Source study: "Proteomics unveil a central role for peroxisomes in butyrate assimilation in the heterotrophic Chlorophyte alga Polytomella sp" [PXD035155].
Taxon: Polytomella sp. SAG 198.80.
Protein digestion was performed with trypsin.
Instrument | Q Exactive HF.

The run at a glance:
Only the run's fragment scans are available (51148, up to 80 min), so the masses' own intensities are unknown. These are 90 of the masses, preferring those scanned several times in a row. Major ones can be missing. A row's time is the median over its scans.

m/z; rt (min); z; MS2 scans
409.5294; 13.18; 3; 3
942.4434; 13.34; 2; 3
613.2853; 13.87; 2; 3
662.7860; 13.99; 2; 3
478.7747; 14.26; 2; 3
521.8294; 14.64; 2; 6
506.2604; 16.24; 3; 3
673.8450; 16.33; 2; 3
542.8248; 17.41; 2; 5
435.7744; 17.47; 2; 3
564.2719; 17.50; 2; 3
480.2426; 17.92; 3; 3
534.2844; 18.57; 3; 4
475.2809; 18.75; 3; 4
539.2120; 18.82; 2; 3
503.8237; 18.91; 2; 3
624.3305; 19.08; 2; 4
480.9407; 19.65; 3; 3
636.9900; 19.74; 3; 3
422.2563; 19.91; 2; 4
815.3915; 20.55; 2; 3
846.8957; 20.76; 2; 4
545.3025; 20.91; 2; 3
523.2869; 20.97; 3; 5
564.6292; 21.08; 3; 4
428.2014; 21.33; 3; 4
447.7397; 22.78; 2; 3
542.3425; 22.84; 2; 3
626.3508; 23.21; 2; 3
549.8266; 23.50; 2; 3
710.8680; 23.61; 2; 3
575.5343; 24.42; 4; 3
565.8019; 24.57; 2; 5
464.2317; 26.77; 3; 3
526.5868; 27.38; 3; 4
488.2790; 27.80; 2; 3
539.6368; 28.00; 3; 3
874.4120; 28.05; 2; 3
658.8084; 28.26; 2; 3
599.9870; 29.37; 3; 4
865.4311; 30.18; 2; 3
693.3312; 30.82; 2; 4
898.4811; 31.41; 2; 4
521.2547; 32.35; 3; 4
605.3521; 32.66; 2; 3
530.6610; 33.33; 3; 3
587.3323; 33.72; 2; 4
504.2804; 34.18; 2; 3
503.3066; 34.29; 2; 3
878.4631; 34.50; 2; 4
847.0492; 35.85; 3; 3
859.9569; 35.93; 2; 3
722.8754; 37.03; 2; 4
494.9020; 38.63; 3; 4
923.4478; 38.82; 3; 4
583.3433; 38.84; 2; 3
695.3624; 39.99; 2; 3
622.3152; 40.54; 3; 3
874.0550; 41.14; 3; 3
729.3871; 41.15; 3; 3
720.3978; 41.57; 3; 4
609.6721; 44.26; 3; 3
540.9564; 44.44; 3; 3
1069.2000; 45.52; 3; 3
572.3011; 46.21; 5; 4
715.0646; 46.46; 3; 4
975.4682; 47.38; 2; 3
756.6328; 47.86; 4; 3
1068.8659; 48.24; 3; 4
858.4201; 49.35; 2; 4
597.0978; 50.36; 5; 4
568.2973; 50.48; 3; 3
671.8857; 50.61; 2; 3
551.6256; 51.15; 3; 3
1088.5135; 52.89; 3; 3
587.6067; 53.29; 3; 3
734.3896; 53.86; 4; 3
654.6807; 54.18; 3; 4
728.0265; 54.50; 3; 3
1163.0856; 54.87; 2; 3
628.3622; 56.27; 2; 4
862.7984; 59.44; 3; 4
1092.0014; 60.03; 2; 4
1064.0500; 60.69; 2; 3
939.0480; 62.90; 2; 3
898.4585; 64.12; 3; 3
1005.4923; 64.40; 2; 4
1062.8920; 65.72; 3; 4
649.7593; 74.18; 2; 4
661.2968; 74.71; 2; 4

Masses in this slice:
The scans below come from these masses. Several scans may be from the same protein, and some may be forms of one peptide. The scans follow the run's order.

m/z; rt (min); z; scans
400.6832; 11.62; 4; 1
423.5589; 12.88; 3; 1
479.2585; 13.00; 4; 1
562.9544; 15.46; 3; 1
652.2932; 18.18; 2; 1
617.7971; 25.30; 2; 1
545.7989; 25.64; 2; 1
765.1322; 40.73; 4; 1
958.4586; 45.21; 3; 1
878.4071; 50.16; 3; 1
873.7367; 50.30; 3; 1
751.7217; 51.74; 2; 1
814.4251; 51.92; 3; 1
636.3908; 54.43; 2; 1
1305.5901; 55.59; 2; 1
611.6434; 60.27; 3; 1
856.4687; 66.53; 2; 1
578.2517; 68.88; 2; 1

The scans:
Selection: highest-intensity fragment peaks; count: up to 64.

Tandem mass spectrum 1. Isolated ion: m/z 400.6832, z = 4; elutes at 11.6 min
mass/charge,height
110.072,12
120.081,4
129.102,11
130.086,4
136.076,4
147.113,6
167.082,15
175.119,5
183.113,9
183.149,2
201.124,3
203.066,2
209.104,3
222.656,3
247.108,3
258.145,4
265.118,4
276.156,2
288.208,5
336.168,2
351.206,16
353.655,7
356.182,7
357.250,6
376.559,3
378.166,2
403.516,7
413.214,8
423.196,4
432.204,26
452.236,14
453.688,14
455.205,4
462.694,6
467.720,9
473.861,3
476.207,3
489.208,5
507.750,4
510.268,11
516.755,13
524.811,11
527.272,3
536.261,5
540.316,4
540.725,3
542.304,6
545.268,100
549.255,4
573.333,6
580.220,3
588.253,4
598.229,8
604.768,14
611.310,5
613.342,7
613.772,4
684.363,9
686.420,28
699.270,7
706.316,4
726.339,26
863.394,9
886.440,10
Assignment: EMLEYAHDTPHEK (high)
From: 26S proteasome regulatory subunit RPN2 C-terminal domain-containing protein (PPAR00522_LOCUS12300, A0A7S0UZK3, Polytomella parva)
Fragment annotation:
- 110.072: Imm-H
- 129.102: y1-H2O
- 130.086: y1-NH3
- 136.076: Imm-Y
- 147.113: y1
- 258.145: y2-H2O
- 276.156: y2
- 336.168: internal-TPH
- 413.214: y3
- 423.196: y7-H2O^2
- 432.204: y7^2
- 467.720: y8^2
- 510.268: y4
- 549.255: y9^2
- 604.768: y10-H2O^2
- 611.310: y5
- 613.772: y10^2
- 726.339: y6
- 863.394: y7

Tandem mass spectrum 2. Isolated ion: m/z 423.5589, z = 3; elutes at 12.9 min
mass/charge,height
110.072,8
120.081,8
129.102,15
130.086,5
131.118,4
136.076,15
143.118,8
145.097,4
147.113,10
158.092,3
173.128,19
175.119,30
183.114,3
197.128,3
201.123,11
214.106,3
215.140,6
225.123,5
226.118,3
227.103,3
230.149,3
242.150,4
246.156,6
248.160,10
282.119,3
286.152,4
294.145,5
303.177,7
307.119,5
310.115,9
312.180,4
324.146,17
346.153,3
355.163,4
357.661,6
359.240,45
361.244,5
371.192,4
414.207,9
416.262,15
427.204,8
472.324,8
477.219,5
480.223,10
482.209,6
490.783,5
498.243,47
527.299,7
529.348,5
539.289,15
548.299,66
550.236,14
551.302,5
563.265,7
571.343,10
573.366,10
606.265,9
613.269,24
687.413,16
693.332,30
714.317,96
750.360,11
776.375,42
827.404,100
Assignment: LQTVLTDAHDR (high)
From: WDR36/Utp21 N-terminal domain-containing protein (PPAR00522_LOCUS16480, A0A7S0VDE9, Polytomella parva)
Fragment annotation:
- 110.072: Imm-H
- 158.092: y1-NH3
- 175.119: y1
- 214.106: y3^2
- 225.123: b2-NH3
- 242.150: b2
- 357.661: y6^2
- 414.207: y7^2
- 427.204: y3
- 498.243: y4
- 613.269: y5
- 714.317: y6
- 827.404: y7

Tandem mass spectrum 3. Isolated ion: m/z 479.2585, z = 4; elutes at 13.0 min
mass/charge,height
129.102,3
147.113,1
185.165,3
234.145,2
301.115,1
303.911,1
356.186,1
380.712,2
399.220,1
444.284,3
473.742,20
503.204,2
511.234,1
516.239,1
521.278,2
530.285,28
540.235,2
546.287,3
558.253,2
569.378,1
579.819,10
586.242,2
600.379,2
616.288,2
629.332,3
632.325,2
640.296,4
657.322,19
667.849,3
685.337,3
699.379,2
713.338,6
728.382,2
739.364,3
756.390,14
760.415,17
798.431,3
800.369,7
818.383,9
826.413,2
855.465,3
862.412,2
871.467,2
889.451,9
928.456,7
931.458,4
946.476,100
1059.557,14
Assignment: VKEGDQVVIGEC(cam)RPLSK (high)
From: Small ribosomal subunit protein uS17 N-terminal domain-containing protein (PPAR00522_LOCUS7061, A0A7S0UW42, Polytomella parva)
Fragment annotation:
- 129.102: y1-H2O
- 147.113: y1
- 234.145: y2
- 301.115: internal-GDQ
- 380.712: y6^2
- 444.284: y4
- 473.742: y8^2
- 503.204: internal-GEC(cam)R
- 521.278: y9-H2O^2
- 530.285: y9^2
- 579.819: y10^2
- 600.379: y5
- 640.296: b6-NH3
- 657.322: b6
- 739.364: b7-NH3
- 756.390: b7
- 760.415: y6
- 855.465: b8
- 889.451: y7
- 946.476: y8
- 1059.557: y9

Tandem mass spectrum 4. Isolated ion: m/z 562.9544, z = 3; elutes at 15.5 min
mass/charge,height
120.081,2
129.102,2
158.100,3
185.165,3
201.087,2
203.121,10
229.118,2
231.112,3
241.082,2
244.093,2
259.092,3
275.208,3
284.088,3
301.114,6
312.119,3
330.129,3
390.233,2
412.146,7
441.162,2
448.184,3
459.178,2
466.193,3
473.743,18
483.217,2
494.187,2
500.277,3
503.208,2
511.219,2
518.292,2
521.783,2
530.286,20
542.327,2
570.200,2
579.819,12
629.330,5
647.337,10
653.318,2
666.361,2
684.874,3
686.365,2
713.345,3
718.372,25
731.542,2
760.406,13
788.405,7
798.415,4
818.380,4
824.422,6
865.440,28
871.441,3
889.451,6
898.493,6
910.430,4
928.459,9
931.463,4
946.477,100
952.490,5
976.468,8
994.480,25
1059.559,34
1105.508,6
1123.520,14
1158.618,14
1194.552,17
Against scan 3, this peptide measures about 227.16 Da lighter. The peaks in common include that scan's y6, y7, y8, y8^2, y9, y9^2 and y10^2.
Assignment: EGDQVVIGEC(cam)RPLSK (fairly high)
From: Small ribosomal subunit protein uS17 N-terminal domain-containing protein (PPAR00522_LOCUS7061, A0A7S0UW42, Polytomella parva)
Fragment annotation:
- 129.102: y1-H2O
- 244.093: internal-DQ
- 284.088: b3-H2O
- 301.114: internal-GDQ
- 412.146: b4-H2O
- 473.743: y8^2
- 511.219: b5-H2O
- 530.286: y9^2
- 579.819: y10^2
- 684.874: y12-NH3^2
- 760.406: y6
- 871.441: y7-H2O
- 889.451: y7
- 910.430: b9-NH3
- 928.459: y8-H2O
- 946.477: y8
- 1059.559: y9
- 1158.618: y10
Apparently also in the isolation window: MVEEAEEFAEQDKK, charge 3, m/z 561.59; its peaks: y2 275.208, y3 390.233, y4 518.292, y5 647.337, y6 718.372, y7 865.440, y8 994.480, y9 1123.520

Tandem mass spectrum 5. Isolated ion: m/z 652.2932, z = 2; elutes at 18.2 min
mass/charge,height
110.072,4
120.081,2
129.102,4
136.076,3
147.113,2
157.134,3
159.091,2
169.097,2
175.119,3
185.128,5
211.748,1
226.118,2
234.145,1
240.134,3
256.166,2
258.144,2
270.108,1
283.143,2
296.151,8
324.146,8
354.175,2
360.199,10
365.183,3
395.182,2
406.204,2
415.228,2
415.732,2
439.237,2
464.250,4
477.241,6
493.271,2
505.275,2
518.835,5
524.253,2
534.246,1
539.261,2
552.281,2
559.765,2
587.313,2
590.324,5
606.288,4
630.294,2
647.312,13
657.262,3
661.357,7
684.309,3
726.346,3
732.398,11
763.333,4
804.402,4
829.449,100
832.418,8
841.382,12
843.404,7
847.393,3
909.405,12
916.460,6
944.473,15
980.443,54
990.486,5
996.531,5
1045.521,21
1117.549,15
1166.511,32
Assignment: HWAFDTADGAGR (high)
From: WDR36/Utp21 N-terminal domain-containing protein (PPAR00522_LOCUS16480, A0A7S0VDE9, Polytomella parva)
Fragment annotation:
- 110.072: Imm-H
- 120.081: Imm-F
- 159.091: Imm-W
- 175.119: y1
- 296.151: a2
- 324.146: b2
- 360.199: y4
- 395.182: b3
- 647.312: y7
- 909.405: y9
- 980.443: y10
- 1166.511: y11
Apparently also in the isolation window: LAATDPAALASSGR, charge 2, m/z 650.85; its peaks: b2 185.128, b3 256.166, y4 406.204, y5 477.241, y6 590.324, y8 732.398, y9 829.449, y10 944.473, y11 1045.521

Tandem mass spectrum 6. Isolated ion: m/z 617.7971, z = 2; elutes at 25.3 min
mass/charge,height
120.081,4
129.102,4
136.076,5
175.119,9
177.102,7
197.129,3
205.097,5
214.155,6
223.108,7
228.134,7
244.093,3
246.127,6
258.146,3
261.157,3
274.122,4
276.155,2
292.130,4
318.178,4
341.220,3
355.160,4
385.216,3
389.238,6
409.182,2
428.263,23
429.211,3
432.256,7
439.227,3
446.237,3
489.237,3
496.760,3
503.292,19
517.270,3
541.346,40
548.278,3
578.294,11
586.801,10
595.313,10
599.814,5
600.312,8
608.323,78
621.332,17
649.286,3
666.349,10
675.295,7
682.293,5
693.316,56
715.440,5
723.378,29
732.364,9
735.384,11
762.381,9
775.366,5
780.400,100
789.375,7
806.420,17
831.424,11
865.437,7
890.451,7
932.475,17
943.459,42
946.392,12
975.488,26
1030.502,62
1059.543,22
Assignment: GFSYGGYAGLSR (high)
From: Phospho-2-dehydro-3-deoxyheptonate aldolase (PPAR00522_LOCUS17952, A0A7S0YNX8, Polytomella parva)
Fragment annotation:
- 120.081: Imm-F
- 136.076: Imm-Y
- 175.119: y1
- 177.102: a2
- 205.097: b2
- 258.146: internal-GLS
- 274.122: b3-H2O
- 292.130: b3
- 432.256: y4
- 503.292: y5
- 666.349: y6
- 723.378: y7
- 762.381: y8-H2O
- 780.400: y8
- 943.459: y9
- 1030.502: y10

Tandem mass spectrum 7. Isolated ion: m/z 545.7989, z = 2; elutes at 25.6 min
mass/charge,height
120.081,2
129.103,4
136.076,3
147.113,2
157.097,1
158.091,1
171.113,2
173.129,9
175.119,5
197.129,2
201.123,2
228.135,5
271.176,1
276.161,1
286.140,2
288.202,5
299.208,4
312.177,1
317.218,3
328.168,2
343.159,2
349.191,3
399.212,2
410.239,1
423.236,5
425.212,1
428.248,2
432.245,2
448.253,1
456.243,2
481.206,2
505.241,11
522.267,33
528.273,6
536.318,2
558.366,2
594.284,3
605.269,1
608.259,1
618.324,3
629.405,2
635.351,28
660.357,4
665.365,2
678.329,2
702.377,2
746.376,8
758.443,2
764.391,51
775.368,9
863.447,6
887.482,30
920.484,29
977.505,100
Assignment: IGGVELPSYR (high)
From: Phospho-2-dehydro-3-deoxyheptonate aldolase (PPAR00522_LOCUS17952, A0A7S0YNX8, Polytomella parva)
Fragment annotation:
- 129.103: internal-GV-CO
- 136.076: Imm-Y
- 157.097: internal-GV
- 158.091: y1-NH3
- 171.113: b2
- 175.119: y1
- 228.135: b3
- 286.140: internal-GVE
- 343.159: internal-GGVE
- 425.212: y3
- 428.248: a5
- 456.243: b5
- 505.241: y4-NH3
- 522.267: y4
- 618.324: y5-NH3
- 635.351: y5
- 746.376: y6-H2O
- 764.391: y6
- 920.484: y8
- 977.505: y9

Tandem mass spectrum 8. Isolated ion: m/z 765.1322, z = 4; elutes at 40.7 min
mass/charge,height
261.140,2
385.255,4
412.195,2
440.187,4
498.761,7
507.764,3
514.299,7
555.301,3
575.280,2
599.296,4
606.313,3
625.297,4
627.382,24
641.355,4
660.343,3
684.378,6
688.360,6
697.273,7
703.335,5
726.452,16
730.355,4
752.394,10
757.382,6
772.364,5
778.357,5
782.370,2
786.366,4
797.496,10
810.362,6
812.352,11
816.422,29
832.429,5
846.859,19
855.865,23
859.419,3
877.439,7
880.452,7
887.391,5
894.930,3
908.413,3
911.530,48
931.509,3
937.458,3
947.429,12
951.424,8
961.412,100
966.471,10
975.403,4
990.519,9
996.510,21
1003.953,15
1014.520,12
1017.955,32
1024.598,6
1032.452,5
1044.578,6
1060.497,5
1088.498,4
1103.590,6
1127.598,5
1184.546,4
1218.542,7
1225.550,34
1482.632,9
Assignment: no reliable match

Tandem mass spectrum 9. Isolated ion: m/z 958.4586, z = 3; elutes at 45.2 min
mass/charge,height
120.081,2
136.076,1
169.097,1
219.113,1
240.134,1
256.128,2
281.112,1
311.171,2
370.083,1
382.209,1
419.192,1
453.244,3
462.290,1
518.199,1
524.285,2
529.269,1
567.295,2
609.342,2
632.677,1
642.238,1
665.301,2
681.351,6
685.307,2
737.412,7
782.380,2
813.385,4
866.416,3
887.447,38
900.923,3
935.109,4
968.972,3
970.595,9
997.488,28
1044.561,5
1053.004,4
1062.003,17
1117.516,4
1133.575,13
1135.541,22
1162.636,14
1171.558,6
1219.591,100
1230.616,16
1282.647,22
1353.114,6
Assignment: no confident match

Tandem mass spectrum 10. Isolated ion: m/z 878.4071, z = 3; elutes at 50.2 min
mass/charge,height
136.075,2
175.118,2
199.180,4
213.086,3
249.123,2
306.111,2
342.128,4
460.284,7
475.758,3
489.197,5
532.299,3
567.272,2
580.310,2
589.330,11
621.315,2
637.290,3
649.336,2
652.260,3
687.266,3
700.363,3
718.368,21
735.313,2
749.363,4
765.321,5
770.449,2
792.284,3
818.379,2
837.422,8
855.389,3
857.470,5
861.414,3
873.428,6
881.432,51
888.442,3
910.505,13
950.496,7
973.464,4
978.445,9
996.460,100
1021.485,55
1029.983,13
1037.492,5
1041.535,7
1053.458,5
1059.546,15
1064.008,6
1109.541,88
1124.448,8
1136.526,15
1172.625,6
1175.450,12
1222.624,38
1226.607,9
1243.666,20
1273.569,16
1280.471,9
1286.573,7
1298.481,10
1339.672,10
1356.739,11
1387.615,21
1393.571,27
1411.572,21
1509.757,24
Assignment: ETEFYTSHEC(pam)LLLDYEEALTR (fairly high)
From: Phospho-2-dehydro-3-deoxyheptonate aldolase (PPAR00522_LOCUS17952, A0A7S0YNX8, Polytomella parva)
Fragment annotation:
- 136.075: Imm-Y
- 175.118: y1
- 213.086: b2-H2O
- 342.128: b3-H2O
- 460.284: y4
- 489.197: b4-H2O
- 589.330: y5
- 652.260: b5-H2O
- 700.363: y6-H2O
- 718.368: y6
- 881.432: y7
- 888.442: y14^2
- 973.464: y16-H2O^2
- 978.445: y8-H2O
- 996.460: y8
- 1064.008: y17^2
- 1109.541: y9
- 1124.448: b9
- 1222.624: y10
- 1280.471: b10-H2O
- 1298.481: b10
- 1393.571: b11-H2O
- 1411.572: b11
- 1509.757: y12

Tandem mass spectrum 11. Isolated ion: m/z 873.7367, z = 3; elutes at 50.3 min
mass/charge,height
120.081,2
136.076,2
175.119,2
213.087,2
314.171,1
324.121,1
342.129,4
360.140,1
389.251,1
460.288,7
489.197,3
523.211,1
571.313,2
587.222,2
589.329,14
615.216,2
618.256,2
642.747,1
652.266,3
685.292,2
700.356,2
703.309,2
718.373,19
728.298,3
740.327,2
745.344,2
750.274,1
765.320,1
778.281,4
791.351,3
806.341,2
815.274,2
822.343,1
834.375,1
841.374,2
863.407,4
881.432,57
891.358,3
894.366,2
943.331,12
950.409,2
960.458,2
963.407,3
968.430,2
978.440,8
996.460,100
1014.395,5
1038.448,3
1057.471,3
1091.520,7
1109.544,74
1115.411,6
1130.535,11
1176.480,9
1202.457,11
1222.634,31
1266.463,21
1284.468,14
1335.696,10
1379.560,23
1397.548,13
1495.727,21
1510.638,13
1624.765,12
Compared with scan 10, the neutral mass is about 14.01 Da lighter. Recurring here: that scan's y1, y4, y5, y6, y7, y8, y9 and y10. Shifted by that mass: scan 10's b10 to 1284.468, b11 to 1397.548, y12 to 1495.727.
Assignment: ETEFYTSHEC(cam)LLLDYEEALTR (high)
From: Phospho-2-dehydro-3-deoxyheptonate aldolase (PPAR00522_LOCUS17952, A0A7S0YNX8, Polytomella parva)
Fragment annotation:
- 120.081: Imm-F
- 136.076: Imm-Y
- 175.119: y1
- 213.087: b2-H2O
- 314.171: internal-EAL
- 342.129: b3-H2O
- 360.140: b3
- 389.251: y3
- 460.288: y4
- 489.197: b4-H2O
- 571.313: y5-H2O
- 589.329: y5
- 642.747: b10^2
- 652.266: b5-H2O
- 700.356: y6-H2O
- 718.373: y6
- 881.432: y7
- 978.440: y8-H2O
- 996.460: y8
- 1091.520: y9-H2O
- 1109.544: y9
- 1130.535: y18^2
- 1222.634: y10
- 1266.463: b10-H2O
- 1284.468: b10
- 1335.696: y11
- 1379.560: b11-H2O
- 1397.548: b11
- 1495.727: y12
- 1510.638: b12
- 1624.765: y13

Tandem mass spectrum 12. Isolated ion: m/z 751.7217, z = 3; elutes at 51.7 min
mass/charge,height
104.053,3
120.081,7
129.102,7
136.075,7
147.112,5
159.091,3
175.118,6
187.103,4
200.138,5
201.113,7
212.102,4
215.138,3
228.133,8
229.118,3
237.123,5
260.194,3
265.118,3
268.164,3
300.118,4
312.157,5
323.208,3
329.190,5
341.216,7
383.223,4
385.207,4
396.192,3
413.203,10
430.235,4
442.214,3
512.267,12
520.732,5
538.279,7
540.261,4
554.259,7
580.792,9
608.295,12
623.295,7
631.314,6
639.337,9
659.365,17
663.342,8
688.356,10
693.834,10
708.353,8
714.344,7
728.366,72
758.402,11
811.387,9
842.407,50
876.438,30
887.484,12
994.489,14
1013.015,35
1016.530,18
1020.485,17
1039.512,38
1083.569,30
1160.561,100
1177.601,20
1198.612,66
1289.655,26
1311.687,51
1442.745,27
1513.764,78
Assignment: MPPSDLVAMIDKLNPSNTPGR (fairly high)
From: Phospho-2-dehydro-3-deoxyheptonate aldolase (PPAR00522_LOCUS17952, A0A7S0YNX8, Polytomella parva)
Fragment annotation:
- 104.053: Imm-M
- 175.118: y1
- 200.138: internal-LN-CO
- 212.102: internal-NP
- 228.133: internal-LN
- 229.118: internal-DL
- 300.118: internal-PSD
- 329.190: y3
- 413.203: internal-PSDL
- 430.235: y4
- 512.267: internal-PSDLV
- 631.314: y6
- 728.366: y7
- 811.387: b8
- 842.407: y8
- 1013.015: y19^2
- 1083.569: y10
- 1198.612: y11
- 1311.687: y12
- 1442.745: y13
- 1513.764: y14

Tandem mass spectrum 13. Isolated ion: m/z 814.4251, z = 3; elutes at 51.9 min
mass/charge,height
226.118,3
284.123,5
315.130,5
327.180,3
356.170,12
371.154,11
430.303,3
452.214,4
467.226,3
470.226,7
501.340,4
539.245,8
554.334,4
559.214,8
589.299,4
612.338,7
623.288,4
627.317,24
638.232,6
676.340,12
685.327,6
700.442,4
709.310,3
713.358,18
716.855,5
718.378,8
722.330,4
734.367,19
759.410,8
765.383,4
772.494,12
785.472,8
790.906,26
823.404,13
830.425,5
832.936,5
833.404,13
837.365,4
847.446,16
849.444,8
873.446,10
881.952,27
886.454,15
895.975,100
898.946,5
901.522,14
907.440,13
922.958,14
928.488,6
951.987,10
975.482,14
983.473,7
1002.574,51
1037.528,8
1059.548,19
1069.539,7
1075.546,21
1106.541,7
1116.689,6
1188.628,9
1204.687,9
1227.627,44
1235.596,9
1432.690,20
Assignment: QINQLADLIDEINKDQTSLNR (fairly high)
From: Uncharacterized protein (PPAR00522_LOCUS20235, A0A7S0VQ69, Polytomella parva)
Fragment annotation:
- 467.226: b4-NH3
- 716.855: y12^2
- 718.378: y6
- 765.383: b7-H2O
- 833.404: y7
- 922.958: y16^2
- 1075.546: y9
- 1188.628: y10
- 1235.596: b11-H2O
- 1432.690: y12

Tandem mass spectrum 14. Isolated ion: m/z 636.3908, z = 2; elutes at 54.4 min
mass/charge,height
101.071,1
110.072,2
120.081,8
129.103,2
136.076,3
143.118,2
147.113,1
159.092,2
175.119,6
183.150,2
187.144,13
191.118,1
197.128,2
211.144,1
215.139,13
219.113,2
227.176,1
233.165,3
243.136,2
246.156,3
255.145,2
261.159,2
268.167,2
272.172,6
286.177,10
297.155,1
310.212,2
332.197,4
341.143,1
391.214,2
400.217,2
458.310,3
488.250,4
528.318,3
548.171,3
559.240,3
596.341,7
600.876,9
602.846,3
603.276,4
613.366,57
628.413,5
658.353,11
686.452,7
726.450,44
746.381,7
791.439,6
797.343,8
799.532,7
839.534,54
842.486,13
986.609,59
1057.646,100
Assignment: TLAFIIPVIER (high)
From: RNA helicase (PPAR00522_LOCUS215, A0A7S0ULS1, Polytomella parva)
Fragment annotation:
- 120.081: Imm-F
- 175.119: y1
- 183.150: internal-IP-CO
- 187.144: a2
- 191.118: internal-AF-CO
- 197.128: b2-H2O
- 211.144: internal-IP
- 215.139: b2
- 219.113: internal-AF
- 227.176: internal-II
- 233.165: internal-FI-CO
- 243.136: internal-IE
- 261.159: internal-FI
- 268.167: b3-H2O
- 286.177: b3
- 310.212: internal-IPV
- 332.197: internal-LAF
- 400.217: y3-NH3
- 528.318: b5-H2O
- 596.341: y5-NH3
- 613.366: y5
- 726.450: y6
- 839.534: y7
- 986.609: y8
- 1057.646: y9

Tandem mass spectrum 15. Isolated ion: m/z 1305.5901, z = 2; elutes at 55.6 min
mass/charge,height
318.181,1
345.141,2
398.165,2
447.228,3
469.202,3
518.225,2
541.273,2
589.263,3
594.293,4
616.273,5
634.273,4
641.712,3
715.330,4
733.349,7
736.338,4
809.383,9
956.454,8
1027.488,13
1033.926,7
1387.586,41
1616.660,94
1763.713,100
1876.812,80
Assignment: AATGDAFVLFGGDC(cam)AEAFSQFSANR picked at isotope +1 (fairly high)
From: Phospho-2-dehydro-3-deoxyheptonate aldolase (PPAR00522_LOCUS17952, A0A7S0YNX8, Polytomella parva)
Fragment annotation:
- 318.181: internal-AFV
- 398.165: b5-H2O
- 447.228: y4
- 469.202: b6-H2O
- 594.293: y5
- 616.273: b7-H2O
- 634.273: b7
- 715.330: b8-H2O
- 733.349: b8
- 809.383: y7
- 956.454: y8
- 1027.488: y9
- 1387.586: y12
- 1616.660: y15
- 1763.713: y16
- 1876.812: y17

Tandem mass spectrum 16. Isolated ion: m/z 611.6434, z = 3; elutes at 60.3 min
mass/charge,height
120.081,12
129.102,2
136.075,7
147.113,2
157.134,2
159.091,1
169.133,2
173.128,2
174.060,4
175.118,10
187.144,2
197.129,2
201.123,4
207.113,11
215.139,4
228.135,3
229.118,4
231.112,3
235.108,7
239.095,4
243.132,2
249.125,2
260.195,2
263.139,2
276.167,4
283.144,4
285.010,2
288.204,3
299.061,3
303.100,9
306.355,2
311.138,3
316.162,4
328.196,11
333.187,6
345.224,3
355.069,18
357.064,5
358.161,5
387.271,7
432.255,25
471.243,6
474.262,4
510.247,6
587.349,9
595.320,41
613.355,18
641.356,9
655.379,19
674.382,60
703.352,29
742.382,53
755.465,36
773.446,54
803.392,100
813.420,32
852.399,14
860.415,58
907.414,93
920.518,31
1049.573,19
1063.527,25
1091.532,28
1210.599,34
Assignment: LNAEQSLEIAFYVASR and a sodium ion in place of a proton (+21.982 Da), position not fixed by the fragments (fairly high)
From: Phospho-2-dehydro-3-deoxyheptonate aldolase (PPAR00522_LOCUS17952, A0A7S0YNX8, Polytomella parva)
Fragment annotation:
- 120.081: Imm-F
- 136.075: Imm-Y
- 173.128: internal-SL-CO
- 175.118: y1
- 201.123: internal-SL
- 228.135: b2
- 263.139: internal-YV
- 283.144: internal-FY-CO
- 311.138: internal-FY
- 316.162: y3-NH3
- 333.187: y3
- 432.255: y4
- 595.320: y5
- 703.352: y12^2
- 742.382: y6
- 803.392: y14^2
- 813.420: y7
- 860.415: y15^2
- 907.414: b8
- 1091.532: b10

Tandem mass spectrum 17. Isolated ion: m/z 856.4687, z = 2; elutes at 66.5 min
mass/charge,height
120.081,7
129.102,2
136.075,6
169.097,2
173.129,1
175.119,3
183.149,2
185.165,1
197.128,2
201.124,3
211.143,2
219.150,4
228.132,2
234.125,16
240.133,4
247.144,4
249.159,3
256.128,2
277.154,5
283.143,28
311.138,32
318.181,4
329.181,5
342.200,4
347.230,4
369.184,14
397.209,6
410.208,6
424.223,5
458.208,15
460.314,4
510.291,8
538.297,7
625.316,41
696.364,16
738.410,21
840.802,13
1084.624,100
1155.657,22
Assignment: FYFVAPADLLDILSK (fairly high)
From: Uncharacterized protein (PPAR00522_LOCUS20235, A0A7S0VQ69, Polytomella parva)
Fragment annotation:
- 120.081: Imm-F
- 129.102: y1-H2O
- 136.075: Imm-Y
- 169.097: internal-AP
- 173.129: internal-LS-CO
- 201.124: internal-LS
- 219.150: internal-FV-CO
- 240.133: internal-APA
- 247.144: internal-FV
- 283.143: a2
- 311.138: b2
- 318.181: internal-FVA
- 342.200: internal-DLL
- 347.230: y3
- 397.209: internal-PADL
- 410.208: internal-YFV
- 458.208: b3
- 460.314: y4
- 510.291: internal-PADLL
- 625.316: internal-PADLLD
- 1084.624: y10
- 1155.657: y11

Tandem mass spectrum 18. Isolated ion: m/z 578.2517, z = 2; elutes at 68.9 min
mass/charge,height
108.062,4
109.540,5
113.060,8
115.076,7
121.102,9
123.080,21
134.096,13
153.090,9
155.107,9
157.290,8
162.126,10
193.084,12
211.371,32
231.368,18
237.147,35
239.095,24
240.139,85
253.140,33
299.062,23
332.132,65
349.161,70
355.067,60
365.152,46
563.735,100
Assignment: none found

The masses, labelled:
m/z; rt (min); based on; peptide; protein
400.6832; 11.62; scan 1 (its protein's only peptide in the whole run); EMLEYAHDTPHEK; 26S proteasome regulatory subunit RPN2 C-terminal domain-containing protein (A0A7S0UZK3) (rests on one peptide)
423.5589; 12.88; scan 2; LQTVLTDAHDR; WDR36/Utp21 N-terminal domain-containing protein (A0A7S0VDE9)
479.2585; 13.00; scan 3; VKEGDQVVIGEC(cam)RPLSK; Small ribosomal subunit protein uS17 N-terminal domain-containing protein (A0A7S0UW42)
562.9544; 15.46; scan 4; EGDQVVIGEC(cam)RPLSK; Small ribosomal subunit protein uS17 N-terminal domain-containing protein (A0A7S0UW42)
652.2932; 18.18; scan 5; HWAFDTADGAGR; WDR36/Utp21 N-terminal domain-containing protein (A0A7S0VDE9)
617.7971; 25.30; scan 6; GFSYGGYAGLSR; Phospho-2-dehydro-3-deoxyheptonate aldolase (A0A7S0YNX8)
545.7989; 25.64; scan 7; IGGVELPSYR; Phospho-2-dehydro-3-deoxyheptonate aldolase (A0A7S0YNX8)
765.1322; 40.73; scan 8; unlabelled; -
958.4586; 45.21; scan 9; unlabelled; -
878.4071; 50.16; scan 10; ETEFYTSHEC(pam)LLLDYEEALTR; Phospho-2-dehydro-3-deoxyheptonate aldolase (A0A7S0YNX8)
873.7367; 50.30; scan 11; ETEFYTSHEC(cam)LLLDYEEALTR; Phospho-2-dehydro-3-deoxyheptonate aldolase (A0A7S0YNX8)
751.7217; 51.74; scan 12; MPPSDLVAMIDKLNPSNTPGR; Phospho-2-dehydro-3-deoxyheptonate aldolase (A0A7S0YNX8)
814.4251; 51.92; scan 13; QINQLADLIDEINKDQTSLNR; Uncharacterized protein (A0A7S0VQ69)
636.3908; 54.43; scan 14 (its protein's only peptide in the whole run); TLAFIIPVIER; RNA helicase (A0A7S0ULS1) (rests on one peptide)
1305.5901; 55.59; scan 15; AATGDAFVLFGGDC(cam)AEAFSQFSANR picked at isotope +1; Phospho-2-dehydro-3-deoxyheptonate aldolase (A0A7S0YNX8)
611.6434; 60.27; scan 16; LNAEQSLEIAFYVASR plus a sodium ion in place of a proton (+21.982 Da), site not determined; Phospho-2-dehydro-3-deoxyheptonate aldolase (A0A7S0YNX8)
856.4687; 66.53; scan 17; FYFVAPADLLDILSK; Uncharacterized protein (A0A7S0VQ69)
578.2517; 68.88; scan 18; unlabelled; -

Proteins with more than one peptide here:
- Scans 2 and 5: 2 peptides of WDR36/Utp21 N-terminal domain-containing protein (PPAR00522_LOCUS16480, A0A7S0VDE9, Polytomella parva). These scans cover residues 289-299 and 324-335 of its 552 residues.
- Scans 3 and 4: 2 peptides of Small ribosomal subunit protein uS17 N-terminal domain-containing protein (PPAR00522_LOCUS7061, A0A7S0UW42, Polytomella parva). These scans cover residues 117-133 of its 156 residues.
- Scans 6, 7, 10, 11, 12, 15 and 16: 6 peptides of Phospho-2-dehydro-3-deoxyheptonate aldolase (PPAR00522_LOCUS17952, A0A7S0YNX8, Polytomella parva). These scans cover residues 111-135, 179-188, 225-236, 282-302, 350-370 and 482-497 of its 507 residues.
- Scans 13 and 17: 2 peptides of Uncharacterized protein (PPAR00522_LOCUS20235, A0A7S0VQ69, Polytomella parva). These scans cover residues 1628-1642 and 1777-1797 of its 2000 residues.